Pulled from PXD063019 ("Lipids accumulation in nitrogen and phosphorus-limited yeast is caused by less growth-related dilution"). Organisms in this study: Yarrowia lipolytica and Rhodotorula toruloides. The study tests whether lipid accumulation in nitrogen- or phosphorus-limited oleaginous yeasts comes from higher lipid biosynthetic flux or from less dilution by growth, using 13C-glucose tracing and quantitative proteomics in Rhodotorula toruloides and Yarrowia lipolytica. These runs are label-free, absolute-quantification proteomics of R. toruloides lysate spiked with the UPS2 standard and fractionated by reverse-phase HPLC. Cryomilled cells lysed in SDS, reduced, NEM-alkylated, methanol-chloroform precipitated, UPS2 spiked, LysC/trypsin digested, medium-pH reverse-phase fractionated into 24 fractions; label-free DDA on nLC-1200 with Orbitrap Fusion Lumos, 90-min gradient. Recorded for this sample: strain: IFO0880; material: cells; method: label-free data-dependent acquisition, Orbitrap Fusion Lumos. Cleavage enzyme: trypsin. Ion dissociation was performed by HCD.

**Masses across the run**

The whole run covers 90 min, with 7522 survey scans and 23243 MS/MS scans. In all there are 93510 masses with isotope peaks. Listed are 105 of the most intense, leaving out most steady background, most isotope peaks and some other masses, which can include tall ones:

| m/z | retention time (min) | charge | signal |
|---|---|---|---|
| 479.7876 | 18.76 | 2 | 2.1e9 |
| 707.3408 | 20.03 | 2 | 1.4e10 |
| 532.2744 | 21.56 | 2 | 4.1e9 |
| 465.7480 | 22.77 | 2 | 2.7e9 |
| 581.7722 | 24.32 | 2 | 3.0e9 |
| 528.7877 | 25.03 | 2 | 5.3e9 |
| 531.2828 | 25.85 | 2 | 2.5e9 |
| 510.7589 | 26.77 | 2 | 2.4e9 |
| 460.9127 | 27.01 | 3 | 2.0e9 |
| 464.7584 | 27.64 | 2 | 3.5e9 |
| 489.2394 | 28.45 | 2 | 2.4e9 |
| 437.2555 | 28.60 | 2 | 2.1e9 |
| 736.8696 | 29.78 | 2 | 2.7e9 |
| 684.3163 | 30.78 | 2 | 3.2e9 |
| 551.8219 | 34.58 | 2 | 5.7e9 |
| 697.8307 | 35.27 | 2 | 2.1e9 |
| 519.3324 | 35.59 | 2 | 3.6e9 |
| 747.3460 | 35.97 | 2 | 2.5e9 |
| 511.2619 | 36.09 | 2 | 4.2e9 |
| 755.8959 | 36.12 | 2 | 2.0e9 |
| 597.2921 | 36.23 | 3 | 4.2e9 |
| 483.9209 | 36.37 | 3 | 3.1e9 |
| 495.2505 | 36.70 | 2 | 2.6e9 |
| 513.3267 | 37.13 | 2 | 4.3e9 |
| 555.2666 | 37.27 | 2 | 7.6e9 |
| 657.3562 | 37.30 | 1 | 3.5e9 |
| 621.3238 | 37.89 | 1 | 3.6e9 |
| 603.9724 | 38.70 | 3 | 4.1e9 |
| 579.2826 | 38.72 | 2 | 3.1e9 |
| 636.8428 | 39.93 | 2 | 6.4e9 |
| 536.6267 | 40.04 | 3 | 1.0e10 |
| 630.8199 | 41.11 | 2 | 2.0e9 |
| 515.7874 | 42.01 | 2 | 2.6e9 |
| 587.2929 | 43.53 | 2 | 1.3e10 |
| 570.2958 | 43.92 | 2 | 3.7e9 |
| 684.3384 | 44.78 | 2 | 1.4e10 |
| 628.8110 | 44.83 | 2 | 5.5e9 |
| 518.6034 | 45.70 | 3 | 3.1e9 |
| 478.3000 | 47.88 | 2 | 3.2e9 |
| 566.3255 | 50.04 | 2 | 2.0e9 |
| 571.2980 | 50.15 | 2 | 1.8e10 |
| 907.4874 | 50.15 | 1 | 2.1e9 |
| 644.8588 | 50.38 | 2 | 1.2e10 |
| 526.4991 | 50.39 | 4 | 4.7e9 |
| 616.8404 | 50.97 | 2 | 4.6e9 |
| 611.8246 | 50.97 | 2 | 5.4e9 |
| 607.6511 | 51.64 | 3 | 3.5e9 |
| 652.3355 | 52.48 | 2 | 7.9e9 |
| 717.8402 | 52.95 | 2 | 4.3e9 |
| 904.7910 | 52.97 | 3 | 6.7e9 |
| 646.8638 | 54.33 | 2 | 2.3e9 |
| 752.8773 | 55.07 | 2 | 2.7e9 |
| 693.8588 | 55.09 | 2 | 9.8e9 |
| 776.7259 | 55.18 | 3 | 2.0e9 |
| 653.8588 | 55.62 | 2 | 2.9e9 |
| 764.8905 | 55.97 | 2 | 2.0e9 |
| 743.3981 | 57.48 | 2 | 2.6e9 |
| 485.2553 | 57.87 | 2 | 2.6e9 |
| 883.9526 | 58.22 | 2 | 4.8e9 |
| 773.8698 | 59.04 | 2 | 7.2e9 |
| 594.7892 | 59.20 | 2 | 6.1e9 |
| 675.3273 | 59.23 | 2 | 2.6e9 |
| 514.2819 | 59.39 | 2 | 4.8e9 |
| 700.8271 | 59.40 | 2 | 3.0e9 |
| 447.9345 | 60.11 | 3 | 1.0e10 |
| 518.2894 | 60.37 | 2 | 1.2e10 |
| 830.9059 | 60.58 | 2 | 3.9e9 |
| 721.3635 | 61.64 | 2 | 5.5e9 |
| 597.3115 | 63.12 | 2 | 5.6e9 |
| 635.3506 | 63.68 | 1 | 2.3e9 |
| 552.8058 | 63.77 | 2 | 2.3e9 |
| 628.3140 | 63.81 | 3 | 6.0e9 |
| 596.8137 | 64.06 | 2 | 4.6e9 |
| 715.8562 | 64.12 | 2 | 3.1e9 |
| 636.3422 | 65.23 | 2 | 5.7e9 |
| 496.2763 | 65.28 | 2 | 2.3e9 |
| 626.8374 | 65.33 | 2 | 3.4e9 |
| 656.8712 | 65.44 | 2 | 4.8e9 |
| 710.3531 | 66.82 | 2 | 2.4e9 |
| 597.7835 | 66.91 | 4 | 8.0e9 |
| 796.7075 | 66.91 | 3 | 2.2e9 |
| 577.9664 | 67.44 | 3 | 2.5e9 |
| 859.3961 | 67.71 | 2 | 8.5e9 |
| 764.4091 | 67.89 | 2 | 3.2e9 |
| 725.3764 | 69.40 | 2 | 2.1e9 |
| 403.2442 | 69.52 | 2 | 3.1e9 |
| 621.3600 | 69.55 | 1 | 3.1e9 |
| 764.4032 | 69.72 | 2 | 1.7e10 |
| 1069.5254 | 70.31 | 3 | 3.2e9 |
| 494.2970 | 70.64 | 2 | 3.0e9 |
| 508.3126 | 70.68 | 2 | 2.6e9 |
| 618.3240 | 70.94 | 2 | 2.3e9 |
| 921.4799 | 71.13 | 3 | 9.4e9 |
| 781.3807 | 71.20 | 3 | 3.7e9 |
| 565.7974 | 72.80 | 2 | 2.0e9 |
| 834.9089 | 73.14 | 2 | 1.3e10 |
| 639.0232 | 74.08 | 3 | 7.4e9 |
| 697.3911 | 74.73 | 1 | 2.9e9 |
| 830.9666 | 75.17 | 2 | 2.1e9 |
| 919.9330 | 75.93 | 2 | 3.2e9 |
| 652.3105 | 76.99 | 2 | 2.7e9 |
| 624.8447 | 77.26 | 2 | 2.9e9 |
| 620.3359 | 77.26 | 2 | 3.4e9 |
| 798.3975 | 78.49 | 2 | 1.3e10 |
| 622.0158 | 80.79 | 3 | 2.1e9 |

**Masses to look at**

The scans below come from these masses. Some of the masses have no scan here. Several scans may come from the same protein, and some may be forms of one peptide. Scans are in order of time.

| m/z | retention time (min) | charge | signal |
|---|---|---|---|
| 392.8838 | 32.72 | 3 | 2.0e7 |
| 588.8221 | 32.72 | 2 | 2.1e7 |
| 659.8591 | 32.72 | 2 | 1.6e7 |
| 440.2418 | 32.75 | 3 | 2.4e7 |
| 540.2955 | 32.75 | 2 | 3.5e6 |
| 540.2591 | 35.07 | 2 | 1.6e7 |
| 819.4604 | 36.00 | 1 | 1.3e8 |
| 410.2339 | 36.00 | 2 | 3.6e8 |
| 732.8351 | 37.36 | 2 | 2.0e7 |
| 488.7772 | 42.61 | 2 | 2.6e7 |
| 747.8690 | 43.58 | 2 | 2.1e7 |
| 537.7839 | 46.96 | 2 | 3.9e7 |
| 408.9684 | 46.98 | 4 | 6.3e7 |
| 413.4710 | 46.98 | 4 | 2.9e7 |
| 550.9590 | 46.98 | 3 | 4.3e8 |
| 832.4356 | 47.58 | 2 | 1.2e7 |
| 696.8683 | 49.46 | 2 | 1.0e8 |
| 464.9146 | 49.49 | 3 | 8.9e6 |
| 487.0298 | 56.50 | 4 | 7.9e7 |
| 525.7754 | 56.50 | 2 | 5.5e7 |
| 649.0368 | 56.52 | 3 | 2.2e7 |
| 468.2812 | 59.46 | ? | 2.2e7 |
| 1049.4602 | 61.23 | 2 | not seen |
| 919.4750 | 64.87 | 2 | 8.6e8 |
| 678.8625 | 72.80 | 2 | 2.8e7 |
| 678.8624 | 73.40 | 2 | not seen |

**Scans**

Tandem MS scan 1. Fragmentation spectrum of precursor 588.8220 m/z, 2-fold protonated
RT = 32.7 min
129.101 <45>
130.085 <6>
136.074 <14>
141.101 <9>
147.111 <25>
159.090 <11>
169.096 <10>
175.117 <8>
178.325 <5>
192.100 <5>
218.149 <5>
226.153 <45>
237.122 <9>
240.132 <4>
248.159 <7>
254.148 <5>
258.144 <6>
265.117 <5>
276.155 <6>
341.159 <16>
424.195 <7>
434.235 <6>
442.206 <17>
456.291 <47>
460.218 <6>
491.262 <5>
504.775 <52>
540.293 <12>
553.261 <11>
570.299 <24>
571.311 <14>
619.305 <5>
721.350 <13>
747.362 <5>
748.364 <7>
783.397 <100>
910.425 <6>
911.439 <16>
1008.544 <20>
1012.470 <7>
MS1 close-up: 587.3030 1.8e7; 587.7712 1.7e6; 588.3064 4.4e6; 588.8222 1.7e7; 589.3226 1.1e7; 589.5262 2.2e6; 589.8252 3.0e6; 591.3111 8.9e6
Peak annotations: a2 = 141.101, b2 = 169.096, y1 = 175.117, int(PK) = 226.153, y4 = 456.291, y9++ = 504.775, y10++ = 540.293, int(PKPDD) = 553.261, b7 = 721.350, y7 = 783.397, y9 = 1008.544
Candidates, best first:
1) PAPKPDDPLAR	99%
Protein: Proteophosphoglycan ppg4 (AAT19DRAFT_8374, A0A2T0AH28)

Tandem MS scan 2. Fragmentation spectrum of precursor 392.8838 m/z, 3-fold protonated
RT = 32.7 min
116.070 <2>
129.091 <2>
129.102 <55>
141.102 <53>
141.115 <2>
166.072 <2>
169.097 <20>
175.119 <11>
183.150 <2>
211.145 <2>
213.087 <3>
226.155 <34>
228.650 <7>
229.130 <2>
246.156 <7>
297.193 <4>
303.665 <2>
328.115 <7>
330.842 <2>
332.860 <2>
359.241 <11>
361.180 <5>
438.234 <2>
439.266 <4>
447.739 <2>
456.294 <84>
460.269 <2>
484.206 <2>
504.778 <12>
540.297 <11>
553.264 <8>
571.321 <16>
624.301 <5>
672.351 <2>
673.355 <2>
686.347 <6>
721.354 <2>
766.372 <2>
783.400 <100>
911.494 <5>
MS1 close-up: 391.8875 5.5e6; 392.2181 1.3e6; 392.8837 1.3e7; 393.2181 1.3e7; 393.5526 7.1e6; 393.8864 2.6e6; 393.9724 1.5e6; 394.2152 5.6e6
Same neutral mass as scan 1, at another charge and at about the same time. The peaks in common include that scan's b2, b7, y1, y4, y7, y9++ and y10++.
Peak annotations: a2 = 141.102, b2 = 169.097, y1 = 175.119, int(PL-CO) = 183.150, int(PL) = 211.145, int(PD) = 213.087, int(PK) = 226.155, y4++ = 228.650, y2-NH3 = 229.130, y2 = 246.156, int(APK) = 297.193, b6++ = 303.665, int(PDD) = 328.115, y3 = 359.241, b7++ = 361.180, int(PKPD) = 438.234, y4-NH3 = 439.266, y8-NH3++ = 447.739, y4 = 456.294, y9++ = 504.778, y10++ = 540.297, int(PKPDD) = 553.264, y5 = 571.321, y6 = 686.347, b7 = 721.354, y7-NH3 = 766.372, y7 = 783.400, y8 = 911.494
Candidates, best first:
1) PAPKPDDPLAR	99%
Protein: Proteophosphoglycan ppg4 (AAT19DRAFT_8374, A0A2T0AH28)

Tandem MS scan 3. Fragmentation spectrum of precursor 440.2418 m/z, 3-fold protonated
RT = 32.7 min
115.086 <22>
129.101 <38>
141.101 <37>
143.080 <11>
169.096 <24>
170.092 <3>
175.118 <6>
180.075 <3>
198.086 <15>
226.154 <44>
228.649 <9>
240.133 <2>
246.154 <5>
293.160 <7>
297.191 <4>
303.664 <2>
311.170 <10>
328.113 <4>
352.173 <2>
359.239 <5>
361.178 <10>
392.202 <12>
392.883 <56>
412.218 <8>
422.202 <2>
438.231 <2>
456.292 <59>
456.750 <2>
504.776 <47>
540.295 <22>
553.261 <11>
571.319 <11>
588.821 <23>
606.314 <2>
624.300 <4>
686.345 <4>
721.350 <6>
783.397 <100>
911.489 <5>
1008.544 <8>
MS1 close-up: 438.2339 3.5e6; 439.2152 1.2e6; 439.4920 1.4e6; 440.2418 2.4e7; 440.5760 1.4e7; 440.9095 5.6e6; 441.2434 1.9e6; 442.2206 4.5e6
Compared with scan 2, the neutral mass is about 142.07 Da heavier. Recurring here: that scan's y4, y4++, y5, y6, y7, y8, y9++ and y10++. Shifted by that mass: scan 2's b2 to 311.170 (b4 here).
Peak annotations: a2 = 115.086, int(AP-CO) = 141.101, b2 = 143.080, int(AP) = 169.096, y1 = 175.118, int(PK) = 226.154, y4++ = 228.649, b3 = 240.133, y2 = 246.154, b4-H2O = 293.160, int(APK) = 297.191, b4 = 311.170, int(PDD) = 328.113, y3 = 359.239, y7++ = 392.202, y11+++ = 392.883, int(PKPD) = 438.231, y4 = 456.292, y9++ = 504.776, y10++ = 540.295, int(PKPDD) = 553.261, y5 = 571.319, y11++ = 588.821, y6 = 686.345, y7 = 783.397, y8 = 911.489, y9 = 1008.544
Candidates, best first:
1) AAPAPKPDDPLAR	99%
Protein: Proteophosphoglycan ppg4 (AAT19DRAFT_8374, A0A2T0AH28)

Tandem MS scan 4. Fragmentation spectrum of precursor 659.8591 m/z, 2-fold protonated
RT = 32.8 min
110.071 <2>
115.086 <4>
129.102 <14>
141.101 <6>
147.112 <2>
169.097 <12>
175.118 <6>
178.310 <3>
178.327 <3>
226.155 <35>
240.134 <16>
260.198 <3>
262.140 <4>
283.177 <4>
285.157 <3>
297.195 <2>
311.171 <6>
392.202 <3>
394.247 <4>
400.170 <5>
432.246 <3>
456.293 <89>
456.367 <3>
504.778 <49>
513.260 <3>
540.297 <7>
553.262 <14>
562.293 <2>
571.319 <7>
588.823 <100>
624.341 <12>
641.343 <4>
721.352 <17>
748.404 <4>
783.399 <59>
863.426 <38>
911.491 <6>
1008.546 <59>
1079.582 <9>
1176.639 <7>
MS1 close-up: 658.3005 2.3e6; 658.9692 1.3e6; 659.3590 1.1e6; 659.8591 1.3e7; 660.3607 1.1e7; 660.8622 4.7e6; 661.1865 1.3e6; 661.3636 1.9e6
Same neutral mass as scan 3, at another charge and at about the same time. Shared peaks include scan 3's y5, y7, y7++, y8, y9, y9++, y10++ and y11++.
Peak annotations: a2 = 115.086, int(AP-CO) = 141.101, int(AP) = 169.097, y1 = 175.118, int(PK) = 226.155, b3 = 240.134, a4 = 283.177, int(APK) = 297.195, b4 = 311.171, y7++ = 392.202, int(PAPK) = 394.247, y4 = 456.293, y9++ = 504.778, y10++ = 540.297, int(PKPDD) = 553.262, y5 = 571.319, y11++ = 588.823, y12++ = 624.341, b8 = 748.404, y7 = 783.399, b9 = 863.426, y8 = 911.491, y9 = 1008.546, y10 = 1079.582, y11 = 1176.639
Candidates, best first:
1) AAPAPKPDDPLAR	99%
Protein: Proteophosphoglycan ppg4 (AAT19DRAFT_8374, A0A2T0AH28)

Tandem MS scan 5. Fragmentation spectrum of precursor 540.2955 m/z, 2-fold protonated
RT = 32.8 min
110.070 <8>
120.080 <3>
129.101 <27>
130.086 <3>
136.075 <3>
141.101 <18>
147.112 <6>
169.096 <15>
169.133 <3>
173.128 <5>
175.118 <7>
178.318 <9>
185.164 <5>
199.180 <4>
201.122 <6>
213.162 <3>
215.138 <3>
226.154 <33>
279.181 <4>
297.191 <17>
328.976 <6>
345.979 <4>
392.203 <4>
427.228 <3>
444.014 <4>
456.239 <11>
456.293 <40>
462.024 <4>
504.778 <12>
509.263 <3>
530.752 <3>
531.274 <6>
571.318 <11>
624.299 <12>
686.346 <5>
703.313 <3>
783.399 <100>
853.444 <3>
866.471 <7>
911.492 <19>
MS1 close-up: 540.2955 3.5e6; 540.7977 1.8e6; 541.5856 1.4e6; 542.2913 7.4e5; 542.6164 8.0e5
Against scan 1, the neutral mass is about 97.05 Da lighter. The peaks in common include that scan's y1, y4, y7 and y9++. Moved by the same mass: scan 1's b7 to 624.299 (b6 here), y9 to 911.492 (y8 here).
Peak annotations: a2 = 141.101, b2 = 169.096, y1 = 175.118, int(PK) = 226.154, b3-H2O = 279.181, b3 = 297.191, y7++ = 392.203, y4 = 456.293, y9++ = 504.778, y5 = 571.318, b6 = 624.299, y6 = 686.346, y7 = 783.399, y8 = 911.492
Candidates, best first:
1) APKPDDPLAR	99%
Protein: Proteophosphoglycan ppg4 (AAT19DRAFT_8374, A0A2T0AH28)

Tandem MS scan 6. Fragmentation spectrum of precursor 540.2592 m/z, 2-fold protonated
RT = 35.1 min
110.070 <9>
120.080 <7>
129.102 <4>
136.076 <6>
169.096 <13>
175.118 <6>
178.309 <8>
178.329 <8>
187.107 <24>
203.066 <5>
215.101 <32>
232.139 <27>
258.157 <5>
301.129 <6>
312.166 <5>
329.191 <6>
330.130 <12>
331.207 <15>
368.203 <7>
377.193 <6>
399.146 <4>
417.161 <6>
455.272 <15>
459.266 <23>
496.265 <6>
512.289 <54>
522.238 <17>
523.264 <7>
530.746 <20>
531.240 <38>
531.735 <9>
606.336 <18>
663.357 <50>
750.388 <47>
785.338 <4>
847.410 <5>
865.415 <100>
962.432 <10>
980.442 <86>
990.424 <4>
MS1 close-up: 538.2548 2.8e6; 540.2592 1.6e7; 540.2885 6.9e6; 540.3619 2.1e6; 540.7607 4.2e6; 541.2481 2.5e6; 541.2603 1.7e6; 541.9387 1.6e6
Peak annotations: imm F = 120.080, y1 = 175.118, a2 = 187.107, int(DS) = 203.066, b2 = 215.101, y2 = 232.139, b3 = 330.130, y3 = 331.207, b4-H2O = 399.146, b4 = 417.161, y4 = 459.266, y5 = 606.336, y6 = 663.357, y7 = 750.388, y8-H2O = 847.410, y8 = 865.415, y9-H2O = 962.432, y9 = 980.442
Candidates, best first:
1) VDDSGFQVGR	99%
Protein: XRRM domain-containing protein (FGENESH: predicted gene_15.67, A0A0K3CR33)

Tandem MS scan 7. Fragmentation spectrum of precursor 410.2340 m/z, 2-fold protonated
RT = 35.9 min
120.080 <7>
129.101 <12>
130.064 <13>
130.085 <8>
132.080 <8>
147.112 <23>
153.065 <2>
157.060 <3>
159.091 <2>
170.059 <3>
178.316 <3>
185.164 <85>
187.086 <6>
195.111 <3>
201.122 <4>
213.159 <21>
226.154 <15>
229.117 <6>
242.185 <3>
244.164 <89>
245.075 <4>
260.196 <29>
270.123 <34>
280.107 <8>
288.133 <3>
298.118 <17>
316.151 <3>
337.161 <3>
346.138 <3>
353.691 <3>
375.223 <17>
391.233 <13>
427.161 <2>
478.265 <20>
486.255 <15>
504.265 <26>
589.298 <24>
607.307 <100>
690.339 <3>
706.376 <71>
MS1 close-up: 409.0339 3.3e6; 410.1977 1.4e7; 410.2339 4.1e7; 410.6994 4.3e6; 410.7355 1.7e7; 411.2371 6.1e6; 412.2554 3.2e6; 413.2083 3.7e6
Peak annotations: imm F = 120.080, y1-H2O = 129.101, y1-NH3 = 130.085, y1 = 147.112, a2 = 185.164, int(VE-CO) = 201.122, b2 = 213.159, y2-H2O = 226.154, int(VE) = 229.117, y2 = 244.164, int(VES) = 316.151, y6++ = 353.691, y3 = 391.233, y4 = 478.265, y5-H2O = 589.298, y5 = 607.307, y6 = 706.376
Candidates, best first:
1) IVESFPK	98%
Protein: Pentafunctional AROM polypeptide (FGENESH: predicted gene_5.443, A0A0K3CEP5)

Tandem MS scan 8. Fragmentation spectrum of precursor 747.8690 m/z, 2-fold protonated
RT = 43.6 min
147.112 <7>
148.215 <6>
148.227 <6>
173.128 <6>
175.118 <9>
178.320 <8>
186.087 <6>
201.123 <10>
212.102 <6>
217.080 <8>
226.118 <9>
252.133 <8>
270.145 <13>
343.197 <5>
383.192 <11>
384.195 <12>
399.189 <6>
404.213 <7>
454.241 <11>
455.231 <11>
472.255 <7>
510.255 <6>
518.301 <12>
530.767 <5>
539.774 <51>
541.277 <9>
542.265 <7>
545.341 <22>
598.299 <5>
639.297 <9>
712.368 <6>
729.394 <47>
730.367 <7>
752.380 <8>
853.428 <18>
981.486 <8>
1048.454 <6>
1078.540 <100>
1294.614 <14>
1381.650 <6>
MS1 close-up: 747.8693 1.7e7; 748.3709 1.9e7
Peak annotations: y1 = 147.112, a2 = 173.128, b2 = 201.123, int(SE) = 217.080, int(PQ) = 226.118, b3-H2O = 270.145, int(QTL) = 343.197, b4-H2O = 399.189, y4 = 510.255, y9-H2O++ = 530.767, y9++ = 539.774, y5 = 639.297, y6 = 752.380, y7 = 853.428, y8 = 981.486, y9 = 1078.540, y11 = 1294.614, y12 = 1381.650
Candidates, best first:
1) LSSEPQTLEEAYK	90%
2) ISSEPQTLEEAYK	5%
Protein: Glycosyl transferase CAP10 domain-containing protein (FGENESH: predicted gene_11.280, A0A0K3CLV6)

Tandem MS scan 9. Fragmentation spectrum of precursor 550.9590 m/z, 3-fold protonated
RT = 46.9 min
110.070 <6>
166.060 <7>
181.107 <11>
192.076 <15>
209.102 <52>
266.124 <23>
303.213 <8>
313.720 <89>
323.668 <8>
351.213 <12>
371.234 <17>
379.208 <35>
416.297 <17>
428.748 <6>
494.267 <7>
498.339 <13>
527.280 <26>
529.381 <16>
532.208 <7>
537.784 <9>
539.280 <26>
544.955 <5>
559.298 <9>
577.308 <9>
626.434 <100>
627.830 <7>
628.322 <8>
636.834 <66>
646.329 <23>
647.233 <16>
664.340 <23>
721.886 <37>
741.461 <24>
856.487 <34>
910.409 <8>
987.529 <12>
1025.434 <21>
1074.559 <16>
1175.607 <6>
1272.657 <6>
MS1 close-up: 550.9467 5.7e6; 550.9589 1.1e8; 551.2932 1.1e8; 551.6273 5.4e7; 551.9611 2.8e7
Peak annotations: imm H = 110.070, a2 = 181.107, b2 = 209.102, b3 = 266.124, y2 = 303.213, y5++ = 313.720, b7-H2O++ = 323.668, a4 = 351.213, y6++ = 371.234, b4 = 379.208, y3 = 416.297, y7++ = 428.748, y8++ = 494.267, y14+++ = 527.280, y4 = 529.381, int(PTSMD) = 532.208, y9++ = 537.784, precursor-H2O+++ = 544.955, b6-H2O = 559.298, b6 = 577.308, y5 = 626.434, y11-H2O++ = 627.830, y11-NH3++ = 628.322, y11++ = 636.834, b7-H2O = 646.329, int(PTSMDD) = 647.233, b7 = 664.340, y13++ = 721.886, y6 = 741.461, y7 = 856.487, b9 = 910.409, y8 = 987.529, b10 = 1025.434, y9 = 1074.559, y10 = 1175.607, y11 = 1272.657
Candidates, best first:
1) AHGLPTSMDDPLIRK	99%
Protein: Pentafunctional AROM polypeptide (FGENESH: predicted gene_5.443, A0A0K3CEP5)

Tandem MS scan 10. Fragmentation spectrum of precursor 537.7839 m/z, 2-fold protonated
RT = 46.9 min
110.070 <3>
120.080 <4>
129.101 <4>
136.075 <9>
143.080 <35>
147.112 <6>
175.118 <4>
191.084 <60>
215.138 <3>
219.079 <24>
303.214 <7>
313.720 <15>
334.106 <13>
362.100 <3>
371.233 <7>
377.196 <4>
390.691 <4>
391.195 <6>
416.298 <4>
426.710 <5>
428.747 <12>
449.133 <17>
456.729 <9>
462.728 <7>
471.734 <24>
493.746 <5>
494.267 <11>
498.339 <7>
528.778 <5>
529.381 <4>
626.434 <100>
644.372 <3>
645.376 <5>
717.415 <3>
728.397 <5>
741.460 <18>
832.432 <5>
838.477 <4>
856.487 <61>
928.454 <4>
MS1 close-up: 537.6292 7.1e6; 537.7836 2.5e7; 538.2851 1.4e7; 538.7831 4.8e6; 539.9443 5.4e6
Relative to scan 9, this peptide measures about 576.30 Da lighter. The two peak together, so the shorter may have broken off the longer in the ion source. Shared peaks include scan 9's y4, y5, y5++, y6, y6++, y7, y7++ and y8++. Moved by the same mass: scan 9's b9 to 334.106 (b3 here), b10 to 449.133 (b4 here).
Peak annotations: y1-H2O = 129.101, y1 = 147.112, a2 = 191.084, b2 = 219.079, y2 = 303.214, y5++ = 313.720, b3 = 334.106, int(MDD) = 362.100, y6++ = 371.233, y3 = 416.298, y7++ = 428.747, b4 = 449.133, y8++ = 494.267, precursor-H2O++ = 528.778, y4 = 529.381, y5 = 626.434, y6 = 741.460, y7-H2O = 838.477, y7 = 856.487, b8 = 928.454
Candidates, best first:
1) SMDDPLIRK	99%
Protein: Pentafunctional AROM polypeptide (FGENESH: predicted gene_5.443, A0A0K3CEP5)

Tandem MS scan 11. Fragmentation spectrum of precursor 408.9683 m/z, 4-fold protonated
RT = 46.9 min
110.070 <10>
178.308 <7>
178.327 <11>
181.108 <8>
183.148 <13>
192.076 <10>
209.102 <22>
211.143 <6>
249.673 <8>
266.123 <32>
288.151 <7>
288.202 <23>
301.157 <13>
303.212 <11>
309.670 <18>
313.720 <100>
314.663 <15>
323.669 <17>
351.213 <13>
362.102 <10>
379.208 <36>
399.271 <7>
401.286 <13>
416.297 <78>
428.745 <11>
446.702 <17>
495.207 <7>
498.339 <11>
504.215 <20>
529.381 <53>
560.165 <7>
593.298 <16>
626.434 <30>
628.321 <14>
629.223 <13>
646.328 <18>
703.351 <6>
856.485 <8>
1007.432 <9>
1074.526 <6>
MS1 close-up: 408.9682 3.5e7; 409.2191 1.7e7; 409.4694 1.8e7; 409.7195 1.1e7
Relative to scan 9, this peptide measures about 18.01 Da lighter. Recurring here: scan 9's b4, y2, y3, y4, y5, y5++, y7 and y7++. Moved by the same mass: that scan's b7 to 646.328, b10 to 1007.432.
Peak annotations: imm H = 110.070, a2 = 181.108, int(LP-CO) = 183.148, b2 = 209.102, int(LP) = 211.143, b3 = 266.123, y2 = 303.212, y5++ = 313.720, b7-H2O++ = 314.663, b7++ = 323.669, a4 = 351.213, int(MDD) = 362.102, b4 = 379.208, y3-NH3 = 399.271, y3 = 416.297, y7++ = 428.745, b9++ = 446.702, b10-H2O++ = 495.207, b10++ = 504.215, y4 = 529.381, y5 = 626.434, b7-H2O = 628.321, int(PT[Dehydrated]SMDD) = 629.223, b7 = 646.328, y7 = 856.485, b10 = 1007.432
Candidates, best first:
1) AHGLPT[Dehydrated]SMDDPLIRK	55%
2) AHGLPTS[Dehydrated]MDDPLIRK	35%
Protein: Pentafunctional AROM polypeptide (FGENESH: predicted gene_5.443, A0A0K3CEP5)

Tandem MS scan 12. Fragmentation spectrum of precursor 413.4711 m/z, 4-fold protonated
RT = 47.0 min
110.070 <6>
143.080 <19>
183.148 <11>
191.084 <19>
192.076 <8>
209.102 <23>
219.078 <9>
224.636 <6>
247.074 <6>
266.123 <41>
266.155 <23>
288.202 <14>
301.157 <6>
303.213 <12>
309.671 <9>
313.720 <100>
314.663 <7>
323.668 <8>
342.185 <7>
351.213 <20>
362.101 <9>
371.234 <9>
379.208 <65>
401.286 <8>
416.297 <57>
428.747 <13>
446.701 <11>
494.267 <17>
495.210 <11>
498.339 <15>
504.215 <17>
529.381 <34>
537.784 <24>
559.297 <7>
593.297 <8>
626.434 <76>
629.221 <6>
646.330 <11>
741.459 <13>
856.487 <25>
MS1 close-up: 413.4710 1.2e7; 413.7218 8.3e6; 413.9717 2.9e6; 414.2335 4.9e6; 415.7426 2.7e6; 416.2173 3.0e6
The same neutral mass as scan 9, at another charge and at about the same time. Shared peaks include scan 9's y5, y5++, y6, y6++, y7, y7++, y8++ and y9++.
Peak annotations: imm H = 110.070, int(SM-CO) = 191.084, b2 = 209.102, int(SM) = 219.078, int(MD) = 247.074, b3 = 266.123, y2 = 303.213, y5++ = 313.720, b7-H2O++ = 323.668, a4 = 351.213, int(MDD) = 362.101, y6++ = 371.234, b4 = 379.208, y3 = 416.297, y7++ = 428.747, b9-H2O++ = 446.701, y8++ = 494.267, b10-H2O++ = 504.215, y4 = 529.381, y9++ = 537.784, b6-H2O = 559.297, y5 = 626.434, b7-H2O = 646.330, y6 = 741.459, y7 = 856.487
Candidates, best first:
1) AHGLPTSMDDPLIRK	99%
Protein: Pentafunctional AROM polypeptide (FGENESH: predicted gene_5.443, A0A0K3CEP5)

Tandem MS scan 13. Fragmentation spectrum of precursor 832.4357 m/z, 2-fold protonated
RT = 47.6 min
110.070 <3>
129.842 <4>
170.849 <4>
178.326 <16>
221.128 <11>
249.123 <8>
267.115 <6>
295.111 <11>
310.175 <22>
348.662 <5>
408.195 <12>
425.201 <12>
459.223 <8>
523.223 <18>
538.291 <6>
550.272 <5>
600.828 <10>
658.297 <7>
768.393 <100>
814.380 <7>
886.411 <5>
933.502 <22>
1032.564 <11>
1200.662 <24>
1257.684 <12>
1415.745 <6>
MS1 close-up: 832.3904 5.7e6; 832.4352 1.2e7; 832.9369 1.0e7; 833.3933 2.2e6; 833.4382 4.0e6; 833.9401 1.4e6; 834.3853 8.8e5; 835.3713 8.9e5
Peak annotations: a2 = 221.128, b2 = 249.123, y12++ = 600.828, y9 = 933.502, y10 = 1032.564, y12 = 1200.662, y13 = 1257.684, y15 = 1415.745
Candidates, best first:
1) TFSAGPAVSNAQTTLAK	90%
Protein: Proteophosphoglycan ppg4 (AAT19DRAFT_8374, A0A2T0AH28)

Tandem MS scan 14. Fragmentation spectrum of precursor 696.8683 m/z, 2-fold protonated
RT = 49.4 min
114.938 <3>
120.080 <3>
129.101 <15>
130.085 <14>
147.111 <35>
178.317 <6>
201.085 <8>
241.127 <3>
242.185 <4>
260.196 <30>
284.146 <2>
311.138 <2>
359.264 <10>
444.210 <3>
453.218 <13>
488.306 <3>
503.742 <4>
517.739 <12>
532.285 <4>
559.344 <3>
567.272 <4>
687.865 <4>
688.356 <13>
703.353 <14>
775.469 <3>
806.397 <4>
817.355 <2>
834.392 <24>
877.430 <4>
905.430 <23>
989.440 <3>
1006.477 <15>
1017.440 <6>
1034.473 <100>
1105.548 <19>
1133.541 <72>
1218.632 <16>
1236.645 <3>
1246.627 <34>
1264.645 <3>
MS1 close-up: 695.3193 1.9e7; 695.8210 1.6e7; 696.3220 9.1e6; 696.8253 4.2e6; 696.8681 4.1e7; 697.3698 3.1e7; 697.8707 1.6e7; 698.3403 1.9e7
Peak annotations: imm F = 120.080, y1-H2O = 129.101, y1-NH3 = 130.085, y1 = 147.111, int(AE) = 201.085, y2-H2O = 242.185, y2 = 260.196, y3 = 359.264, b8-H2O++ = 444.210, b8++ = 453.218, y4 = 488.306, b9++ = 517.739, b4 = 532.285, y5 = 559.344, b10++ = 567.272, precursor-H2O++ = 687.865, precursor-NH3++ = 688.356, b6 = 703.353, a7 = 806.397, b7-NH3 = 817.355, b7 = 834.392, a8 = 877.430, b8 = 905.430, a9 = 1006.477, b9-NH3 = 1017.440, b9 = 1034.473, a10 = 1105.548, b10 = 1133.541, y11-H2O = 1218.632, b11 = 1246.627
Candidates, best first:
1) REFVNGMAEVIK	99%
Protein: Pentafunctional AROM polypeptide (FGENESH: predicted gene_5.443, A0A0K3CEP5)

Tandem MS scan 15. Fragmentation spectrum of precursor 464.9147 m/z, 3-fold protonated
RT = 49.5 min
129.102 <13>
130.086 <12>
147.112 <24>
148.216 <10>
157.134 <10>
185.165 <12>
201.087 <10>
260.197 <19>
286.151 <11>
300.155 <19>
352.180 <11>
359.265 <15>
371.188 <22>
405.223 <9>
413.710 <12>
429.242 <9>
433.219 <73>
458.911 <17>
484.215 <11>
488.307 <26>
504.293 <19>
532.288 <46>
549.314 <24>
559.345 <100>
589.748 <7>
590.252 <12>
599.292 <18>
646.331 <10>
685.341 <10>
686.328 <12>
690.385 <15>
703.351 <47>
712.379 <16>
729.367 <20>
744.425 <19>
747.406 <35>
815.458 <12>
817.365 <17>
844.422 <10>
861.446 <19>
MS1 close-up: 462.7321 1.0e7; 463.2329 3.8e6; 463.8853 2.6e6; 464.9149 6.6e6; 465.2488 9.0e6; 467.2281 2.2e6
The same neutral mass as scan 14, in a different charge state and at about the same time. Shared peaks include that scan's b4, b6, y1, y2, y3, y4 and y5.
Peak annotations: y1-H2O = 129.102, y1-NH3 = 130.086, y1 = 147.112, int(AE) = 201.087, y2 = 260.197, b2 = 286.151, int(AEV) = 300.155, b6++ = 352.180, y3 = 359.265, a3 = 405.223, b3 = 433.219, precursor-H2O+++ = 458.911, y4 = 488.307, a4 = 504.293, b4 = 532.288, y5 = 559.345, b5 = 646.331, b6-H2O = 685.341, b6-NH3 = 686.328, y6 = 690.385, b6 = 703.351, y7 = 747.406, b7-NH3 = 817.365, y8-NH3 = 844.422, y8 = 861.446
Candidates, best first:
1) REFVNGMAEVIK	99%
Protein: Pentafunctional AROM polypeptide (FGENESH: predicted gene_5.443, A0A0K3CEP5)

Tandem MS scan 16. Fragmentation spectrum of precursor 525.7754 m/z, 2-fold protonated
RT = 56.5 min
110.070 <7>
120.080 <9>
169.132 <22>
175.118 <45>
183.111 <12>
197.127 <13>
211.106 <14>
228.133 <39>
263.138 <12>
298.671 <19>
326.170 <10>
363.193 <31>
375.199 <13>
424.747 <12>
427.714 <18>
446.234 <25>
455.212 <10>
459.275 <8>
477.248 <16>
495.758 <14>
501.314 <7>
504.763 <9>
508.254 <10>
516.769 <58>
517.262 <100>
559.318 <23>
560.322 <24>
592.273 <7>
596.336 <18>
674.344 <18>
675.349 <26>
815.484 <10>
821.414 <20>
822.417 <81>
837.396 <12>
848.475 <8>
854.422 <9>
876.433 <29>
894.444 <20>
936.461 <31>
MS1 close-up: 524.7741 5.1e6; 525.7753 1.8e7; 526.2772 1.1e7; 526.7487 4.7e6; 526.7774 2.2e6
Peak annotations: imm H = 110.070, a2 = 169.132, y1 = 175.118, b2 = 197.127, y5++ = 298.671, b3 = 326.170, y6++ = 363.193, y7++ = 427.714, b4 = 455.212, y4 = 459.275, y8++ = 477.248, precursor-H2O++ = 516.769, precursor-NH3++ = 517.262, b5 = 592.273, y5 = 596.336, y7-NH3 = 837.396, y7 = 854.422, b8 = 876.433, y8-NH3 = 936.461
Candidates, best first:
1) PVEEHGARR	99%
Protein: Pentafunctional AROM polypeptide (FGENESH: predicted gene_5.443, A0A0K3CEP5)

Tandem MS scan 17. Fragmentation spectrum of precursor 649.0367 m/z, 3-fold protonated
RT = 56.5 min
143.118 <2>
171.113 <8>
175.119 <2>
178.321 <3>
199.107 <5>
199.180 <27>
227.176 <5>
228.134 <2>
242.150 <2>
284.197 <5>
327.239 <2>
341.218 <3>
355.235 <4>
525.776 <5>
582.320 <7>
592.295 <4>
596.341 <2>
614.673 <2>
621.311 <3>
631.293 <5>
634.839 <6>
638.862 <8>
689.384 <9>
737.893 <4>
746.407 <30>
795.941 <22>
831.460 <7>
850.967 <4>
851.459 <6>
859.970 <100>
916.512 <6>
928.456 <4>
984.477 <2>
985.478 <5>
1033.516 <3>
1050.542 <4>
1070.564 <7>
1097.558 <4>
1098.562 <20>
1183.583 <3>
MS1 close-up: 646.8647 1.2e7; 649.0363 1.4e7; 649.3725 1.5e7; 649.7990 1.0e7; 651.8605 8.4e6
Peak annotations: int(IG-CO) = 143.118, int(IG) = 171.113, y1 = 175.119, a2 = 199.180, b2 = 227.176, int(GAV) = 228.134, int(IGA) = 242.150, b3 = 284.197, a4 = 327.239, int(IGAV) = 341.218, b4 = 355.235, y9++ = 525.776, y10++ = 582.320, y5 = 596.341, y11++ = 638.862, y12++ = 689.384, y13-NH3++ = 737.893, y13++ = 746.407, y14++ = 795.941, y15++ = 831.460, y16-H2O++ = 850.967, y16-NH3++ = 851.459, y16++ = 859.970, y17++ = 916.512, y9-NH3 = 1033.516, y9 = 1050.542
Candidates, best first:
1) LIGAVNTIIPVEEHGARR	99%
Protein: Pentafunctional AROM polypeptide (FGENESH: predicted gene_5.443, A0A0K3CEP5)

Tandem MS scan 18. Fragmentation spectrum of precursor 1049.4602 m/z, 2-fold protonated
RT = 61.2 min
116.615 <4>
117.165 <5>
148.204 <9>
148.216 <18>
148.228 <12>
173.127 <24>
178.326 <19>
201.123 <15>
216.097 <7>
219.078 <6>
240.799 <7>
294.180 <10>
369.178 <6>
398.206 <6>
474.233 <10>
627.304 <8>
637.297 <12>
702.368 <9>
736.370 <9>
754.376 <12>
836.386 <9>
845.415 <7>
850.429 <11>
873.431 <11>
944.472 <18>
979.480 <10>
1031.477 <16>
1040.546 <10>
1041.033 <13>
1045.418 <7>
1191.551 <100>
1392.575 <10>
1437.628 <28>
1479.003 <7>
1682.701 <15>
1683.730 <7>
Peak annotations: a2 = 173.127, b2 = 201.123, y2 = 294.180, b4-H2O = 398.206, y7 = 850.429, y8 = 979.480, y10 = 1191.551
Candidates, best first:
1) TVSQGGM[Oxidation]C[Nethylmaleimide]PDEAQDEIFK selected as M+2	80%
Protein: Pentafunctional AROM polypeptide (FGENESH: predicted gene_5.443, A0A0K3CEP5), if the peptide is right

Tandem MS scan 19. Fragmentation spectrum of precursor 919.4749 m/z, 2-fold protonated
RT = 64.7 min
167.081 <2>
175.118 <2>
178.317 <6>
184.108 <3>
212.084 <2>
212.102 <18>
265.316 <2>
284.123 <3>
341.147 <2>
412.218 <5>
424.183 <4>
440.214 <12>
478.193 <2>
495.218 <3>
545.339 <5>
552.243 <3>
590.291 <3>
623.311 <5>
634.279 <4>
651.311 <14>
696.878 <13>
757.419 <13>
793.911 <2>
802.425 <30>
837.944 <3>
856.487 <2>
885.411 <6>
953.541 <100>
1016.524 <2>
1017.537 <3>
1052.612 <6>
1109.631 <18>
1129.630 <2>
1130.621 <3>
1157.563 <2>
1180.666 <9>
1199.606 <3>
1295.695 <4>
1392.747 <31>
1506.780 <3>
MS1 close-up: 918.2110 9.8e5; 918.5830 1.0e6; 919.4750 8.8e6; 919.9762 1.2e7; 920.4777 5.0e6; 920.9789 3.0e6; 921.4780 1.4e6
Peak annotations: y1 = 175.118, int(PN-CO) = 184.108, int(PN) = 212.102, int(PDA) = 284.123, int(PDAG) = 341.147, int(PNPD) = 424.183, int(PDAGV) = 440.214, int(PNPDA) = 495.218, y5 = 545.339, int(PNPDAG) = 552.243, y14++ = 696.878, y7 = 757.419, y16-NH3++ = 793.911, y16++ = 802.425, y17++ = 837.944, y8 = 856.487, b9 = 885.411, y9 = 953.541, y10 = 1052.612, y11 = 1109.631, y12 = 1180.666, y13 = 1295.695, y14 = 1392.747, y15 = 1506.780
Candidates, best first:
1) YAPNPDAGVPVPDSVLAR	99%
Protein: Pentafunctional AROM polypeptide (FGENESH: predicted gene_5.443, A0A0K3CEP5)

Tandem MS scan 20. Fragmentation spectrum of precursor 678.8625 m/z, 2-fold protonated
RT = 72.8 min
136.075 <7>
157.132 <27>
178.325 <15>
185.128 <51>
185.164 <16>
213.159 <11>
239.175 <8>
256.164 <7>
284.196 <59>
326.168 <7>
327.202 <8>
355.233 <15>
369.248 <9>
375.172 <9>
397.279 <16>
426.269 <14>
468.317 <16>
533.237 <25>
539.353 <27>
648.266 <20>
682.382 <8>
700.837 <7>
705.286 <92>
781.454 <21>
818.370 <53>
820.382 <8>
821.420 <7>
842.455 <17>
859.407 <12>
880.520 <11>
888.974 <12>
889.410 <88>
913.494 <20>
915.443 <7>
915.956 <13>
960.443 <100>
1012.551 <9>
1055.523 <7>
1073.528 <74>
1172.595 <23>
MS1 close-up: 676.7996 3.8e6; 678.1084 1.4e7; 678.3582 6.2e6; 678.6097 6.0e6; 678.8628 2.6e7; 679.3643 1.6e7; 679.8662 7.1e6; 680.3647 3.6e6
Peak annotations: a2 = 157.132, b2 = 185.128, int(LV-CO) = 185.164, int(LV) = 213.159, int(LAA) = 256.164, b3 = 284.196, int(VLAA) = 355.233, int(LAAL) = 369.248, y2 = 375.172, b4 = 397.279, b5 = 468.317, y4 = 533.237, b6 = 539.353, y5 = 648.266, y6 = 705.286, y7 = 818.370, y8 = 889.410, y9 = 960.443, y10-H2O = 1055.523, y10 = 1073.528, y11 = 1172.595
Candidates, best first:
1) ALVLAALGN[Deamidated]GTC[Nethylmaleimide]K	99%
Protein: Pentafunctional AROM polypeptide (FGENESH: predicted gene_5.443, A0A0K3CEP5)

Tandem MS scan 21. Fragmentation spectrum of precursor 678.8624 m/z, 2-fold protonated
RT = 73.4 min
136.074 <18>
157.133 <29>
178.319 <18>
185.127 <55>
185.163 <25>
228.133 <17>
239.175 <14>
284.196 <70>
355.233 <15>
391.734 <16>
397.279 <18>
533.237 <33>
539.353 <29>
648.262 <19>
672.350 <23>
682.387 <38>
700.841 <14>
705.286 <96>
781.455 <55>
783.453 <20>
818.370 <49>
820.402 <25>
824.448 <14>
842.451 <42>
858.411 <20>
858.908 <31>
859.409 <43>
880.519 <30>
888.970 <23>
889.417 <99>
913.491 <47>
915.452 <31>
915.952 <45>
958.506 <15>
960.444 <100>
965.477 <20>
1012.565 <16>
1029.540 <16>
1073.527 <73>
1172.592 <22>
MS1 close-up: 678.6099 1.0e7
Same precursor as scan 20. Shared peaks include scan 20's b6, y4, y5, y6, y7, y9, y10 and y11.
Peak annotations: a2 = 157.133, b2 = 185.127, b3 = 284.196, int(VLAA) = 355.233, b4 = 397.279, y4 = 533.237, b6 = 539.353, y5 = 648.262, y6 = 705.286, y7 = 818.370, y9 = 960.444, y10 = 1073.527, y11 = 1172.592
Candidates, best first:
1) ALVLAALGN[Deamidated]GTC[Nethylmaleimide]K	99%
Protein: Pentafunctional AROM polypeptide (FGENESH: predicted gene_5.443, A0A0K3CEP5)

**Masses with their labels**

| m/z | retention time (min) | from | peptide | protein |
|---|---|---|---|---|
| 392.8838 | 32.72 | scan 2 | PAPKPDDPLAR | Proteophosphoglycan ppg4 (A0A2T0AH28) |
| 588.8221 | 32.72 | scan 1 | PAPKPDDPLAR | Proteophosphoglycan ppg4 (A0A2T0AH28) |
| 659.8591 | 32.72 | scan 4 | AAPAPKPDDPLAR | Proteophosphoglycan ppg4 (A0A2T0AH28) |
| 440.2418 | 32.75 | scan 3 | AAPAPKPDDPLAR | Proteophosphoglycan ppg4 (A0A2T0AH28) |
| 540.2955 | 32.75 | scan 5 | APKPDDPLAR | Proteophosphoglycan ppg4 (A0A2T0AH28) |
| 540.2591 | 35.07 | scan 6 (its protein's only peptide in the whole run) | VDDSGFQVGR | XRRM domain-containing protein (A0A0K3CR33) (rests on one peptide) |
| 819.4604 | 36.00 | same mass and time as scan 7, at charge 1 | IVESFPK | Pentafunctional AROM polypeptide (A0A0K3CEP5) |
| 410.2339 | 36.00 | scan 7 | IVESFPK | Pentafunctional AROM polypeptide (A0A0K3CEP5) |
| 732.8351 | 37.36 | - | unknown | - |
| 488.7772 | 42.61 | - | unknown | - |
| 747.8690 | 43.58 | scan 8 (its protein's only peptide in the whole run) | LSSEPQTLEEAYK | Glycosyl transferase CAP10 domain-containing protein (A0A0K3CLV6) (rests on one peptide) |
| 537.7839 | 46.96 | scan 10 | SMDDPLIRK | Pentafunctional AROM polypeptide (A0A0K3CEP5) |
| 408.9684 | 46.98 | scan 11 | AHGLPT[Dehydrated]SMDDPLIRK (site uncertain) | Pentafunctional AROM polypeptide (A0A0K3CEP5) |
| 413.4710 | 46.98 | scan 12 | AHGLPTSMDDPLIRK | Pentafunctional AROM polypeptide (A0A0K3CEP5) |
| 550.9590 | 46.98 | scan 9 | AHGLPTSMDDPLIRK | Pentafunctional AROM polypeptide (A0A0K3CEP5) |
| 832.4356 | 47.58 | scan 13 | TFSAGPAVSNAQTTLAK | Proteophosphoglycan ppg4 (A0A2T0AH28) |
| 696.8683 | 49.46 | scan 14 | REFVNGMAEVIK | Pentafunctional AROM polypeptide (A0A0K3CEP5) |
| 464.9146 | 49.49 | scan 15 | REFVNGMAEVIK | Pentafunctional AROM polypeptide (A0A0K3CEP5) |
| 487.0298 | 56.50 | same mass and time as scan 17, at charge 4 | LIGAVNTIIPVEEHGARR | Pentafunctional AROM polypeptide (A0A0K3CEP5) |
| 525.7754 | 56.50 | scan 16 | PVEEHGARR | Pentafunctional AROM polypeptide (A0A0K3CEP5) |
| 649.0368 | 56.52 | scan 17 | LIGAVNTIIPVEEHGARR | Pentafunctional AROM polypeptide (A0A0K3CEP5) |
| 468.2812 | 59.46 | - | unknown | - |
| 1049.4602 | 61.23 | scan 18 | TVSQGGM[Oxidation]C[Nethylmaleimide]PDEAQDEIFK selected as M+2 (uncertain) | Pentafunctional AROM polypeptide (A0A0K3CEP5), if the peptide is right |
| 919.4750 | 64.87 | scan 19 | YAPNPDAGVPVPDSVLAR | Pentafunctional AROM polypeptide (A0A0K3CEP5) |
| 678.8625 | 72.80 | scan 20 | ALVLAALGN[Deamidated]GTC[Nethylmaleimide]K | Pentafunctional AROM polypeptide (A0A0K3CEP5) |
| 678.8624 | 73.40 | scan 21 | ALVLAALGN[Deamidated]GTC[Nethylmaleimide]K | Pentafunctional AROM polypeptide (A0A0K3CEP5) |

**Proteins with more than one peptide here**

- Scans 1, 2, 3, 4, 5 and 13: 4 peptides of Proteophosphoglycan ppg4 (AAT19DRAFT_8374, A0A2T0AH28). These scans cover residues 515-527 and 537-553 of its 1352 residues.
- Scans 7, 9, 10, 11, 12, 14, 15, 16, 17, 19, 20 and 21: 8 peptides of Pentafunctional AROM polypeptide (FGENESH: predicted gene_5.443, A0A0K3CEP5). These scans cover residues 189-200, 331-345, 430-442, 1423-1440, 1508-1514 and 1548-1565 of its 1635 residues. Scan 18 may belong here too.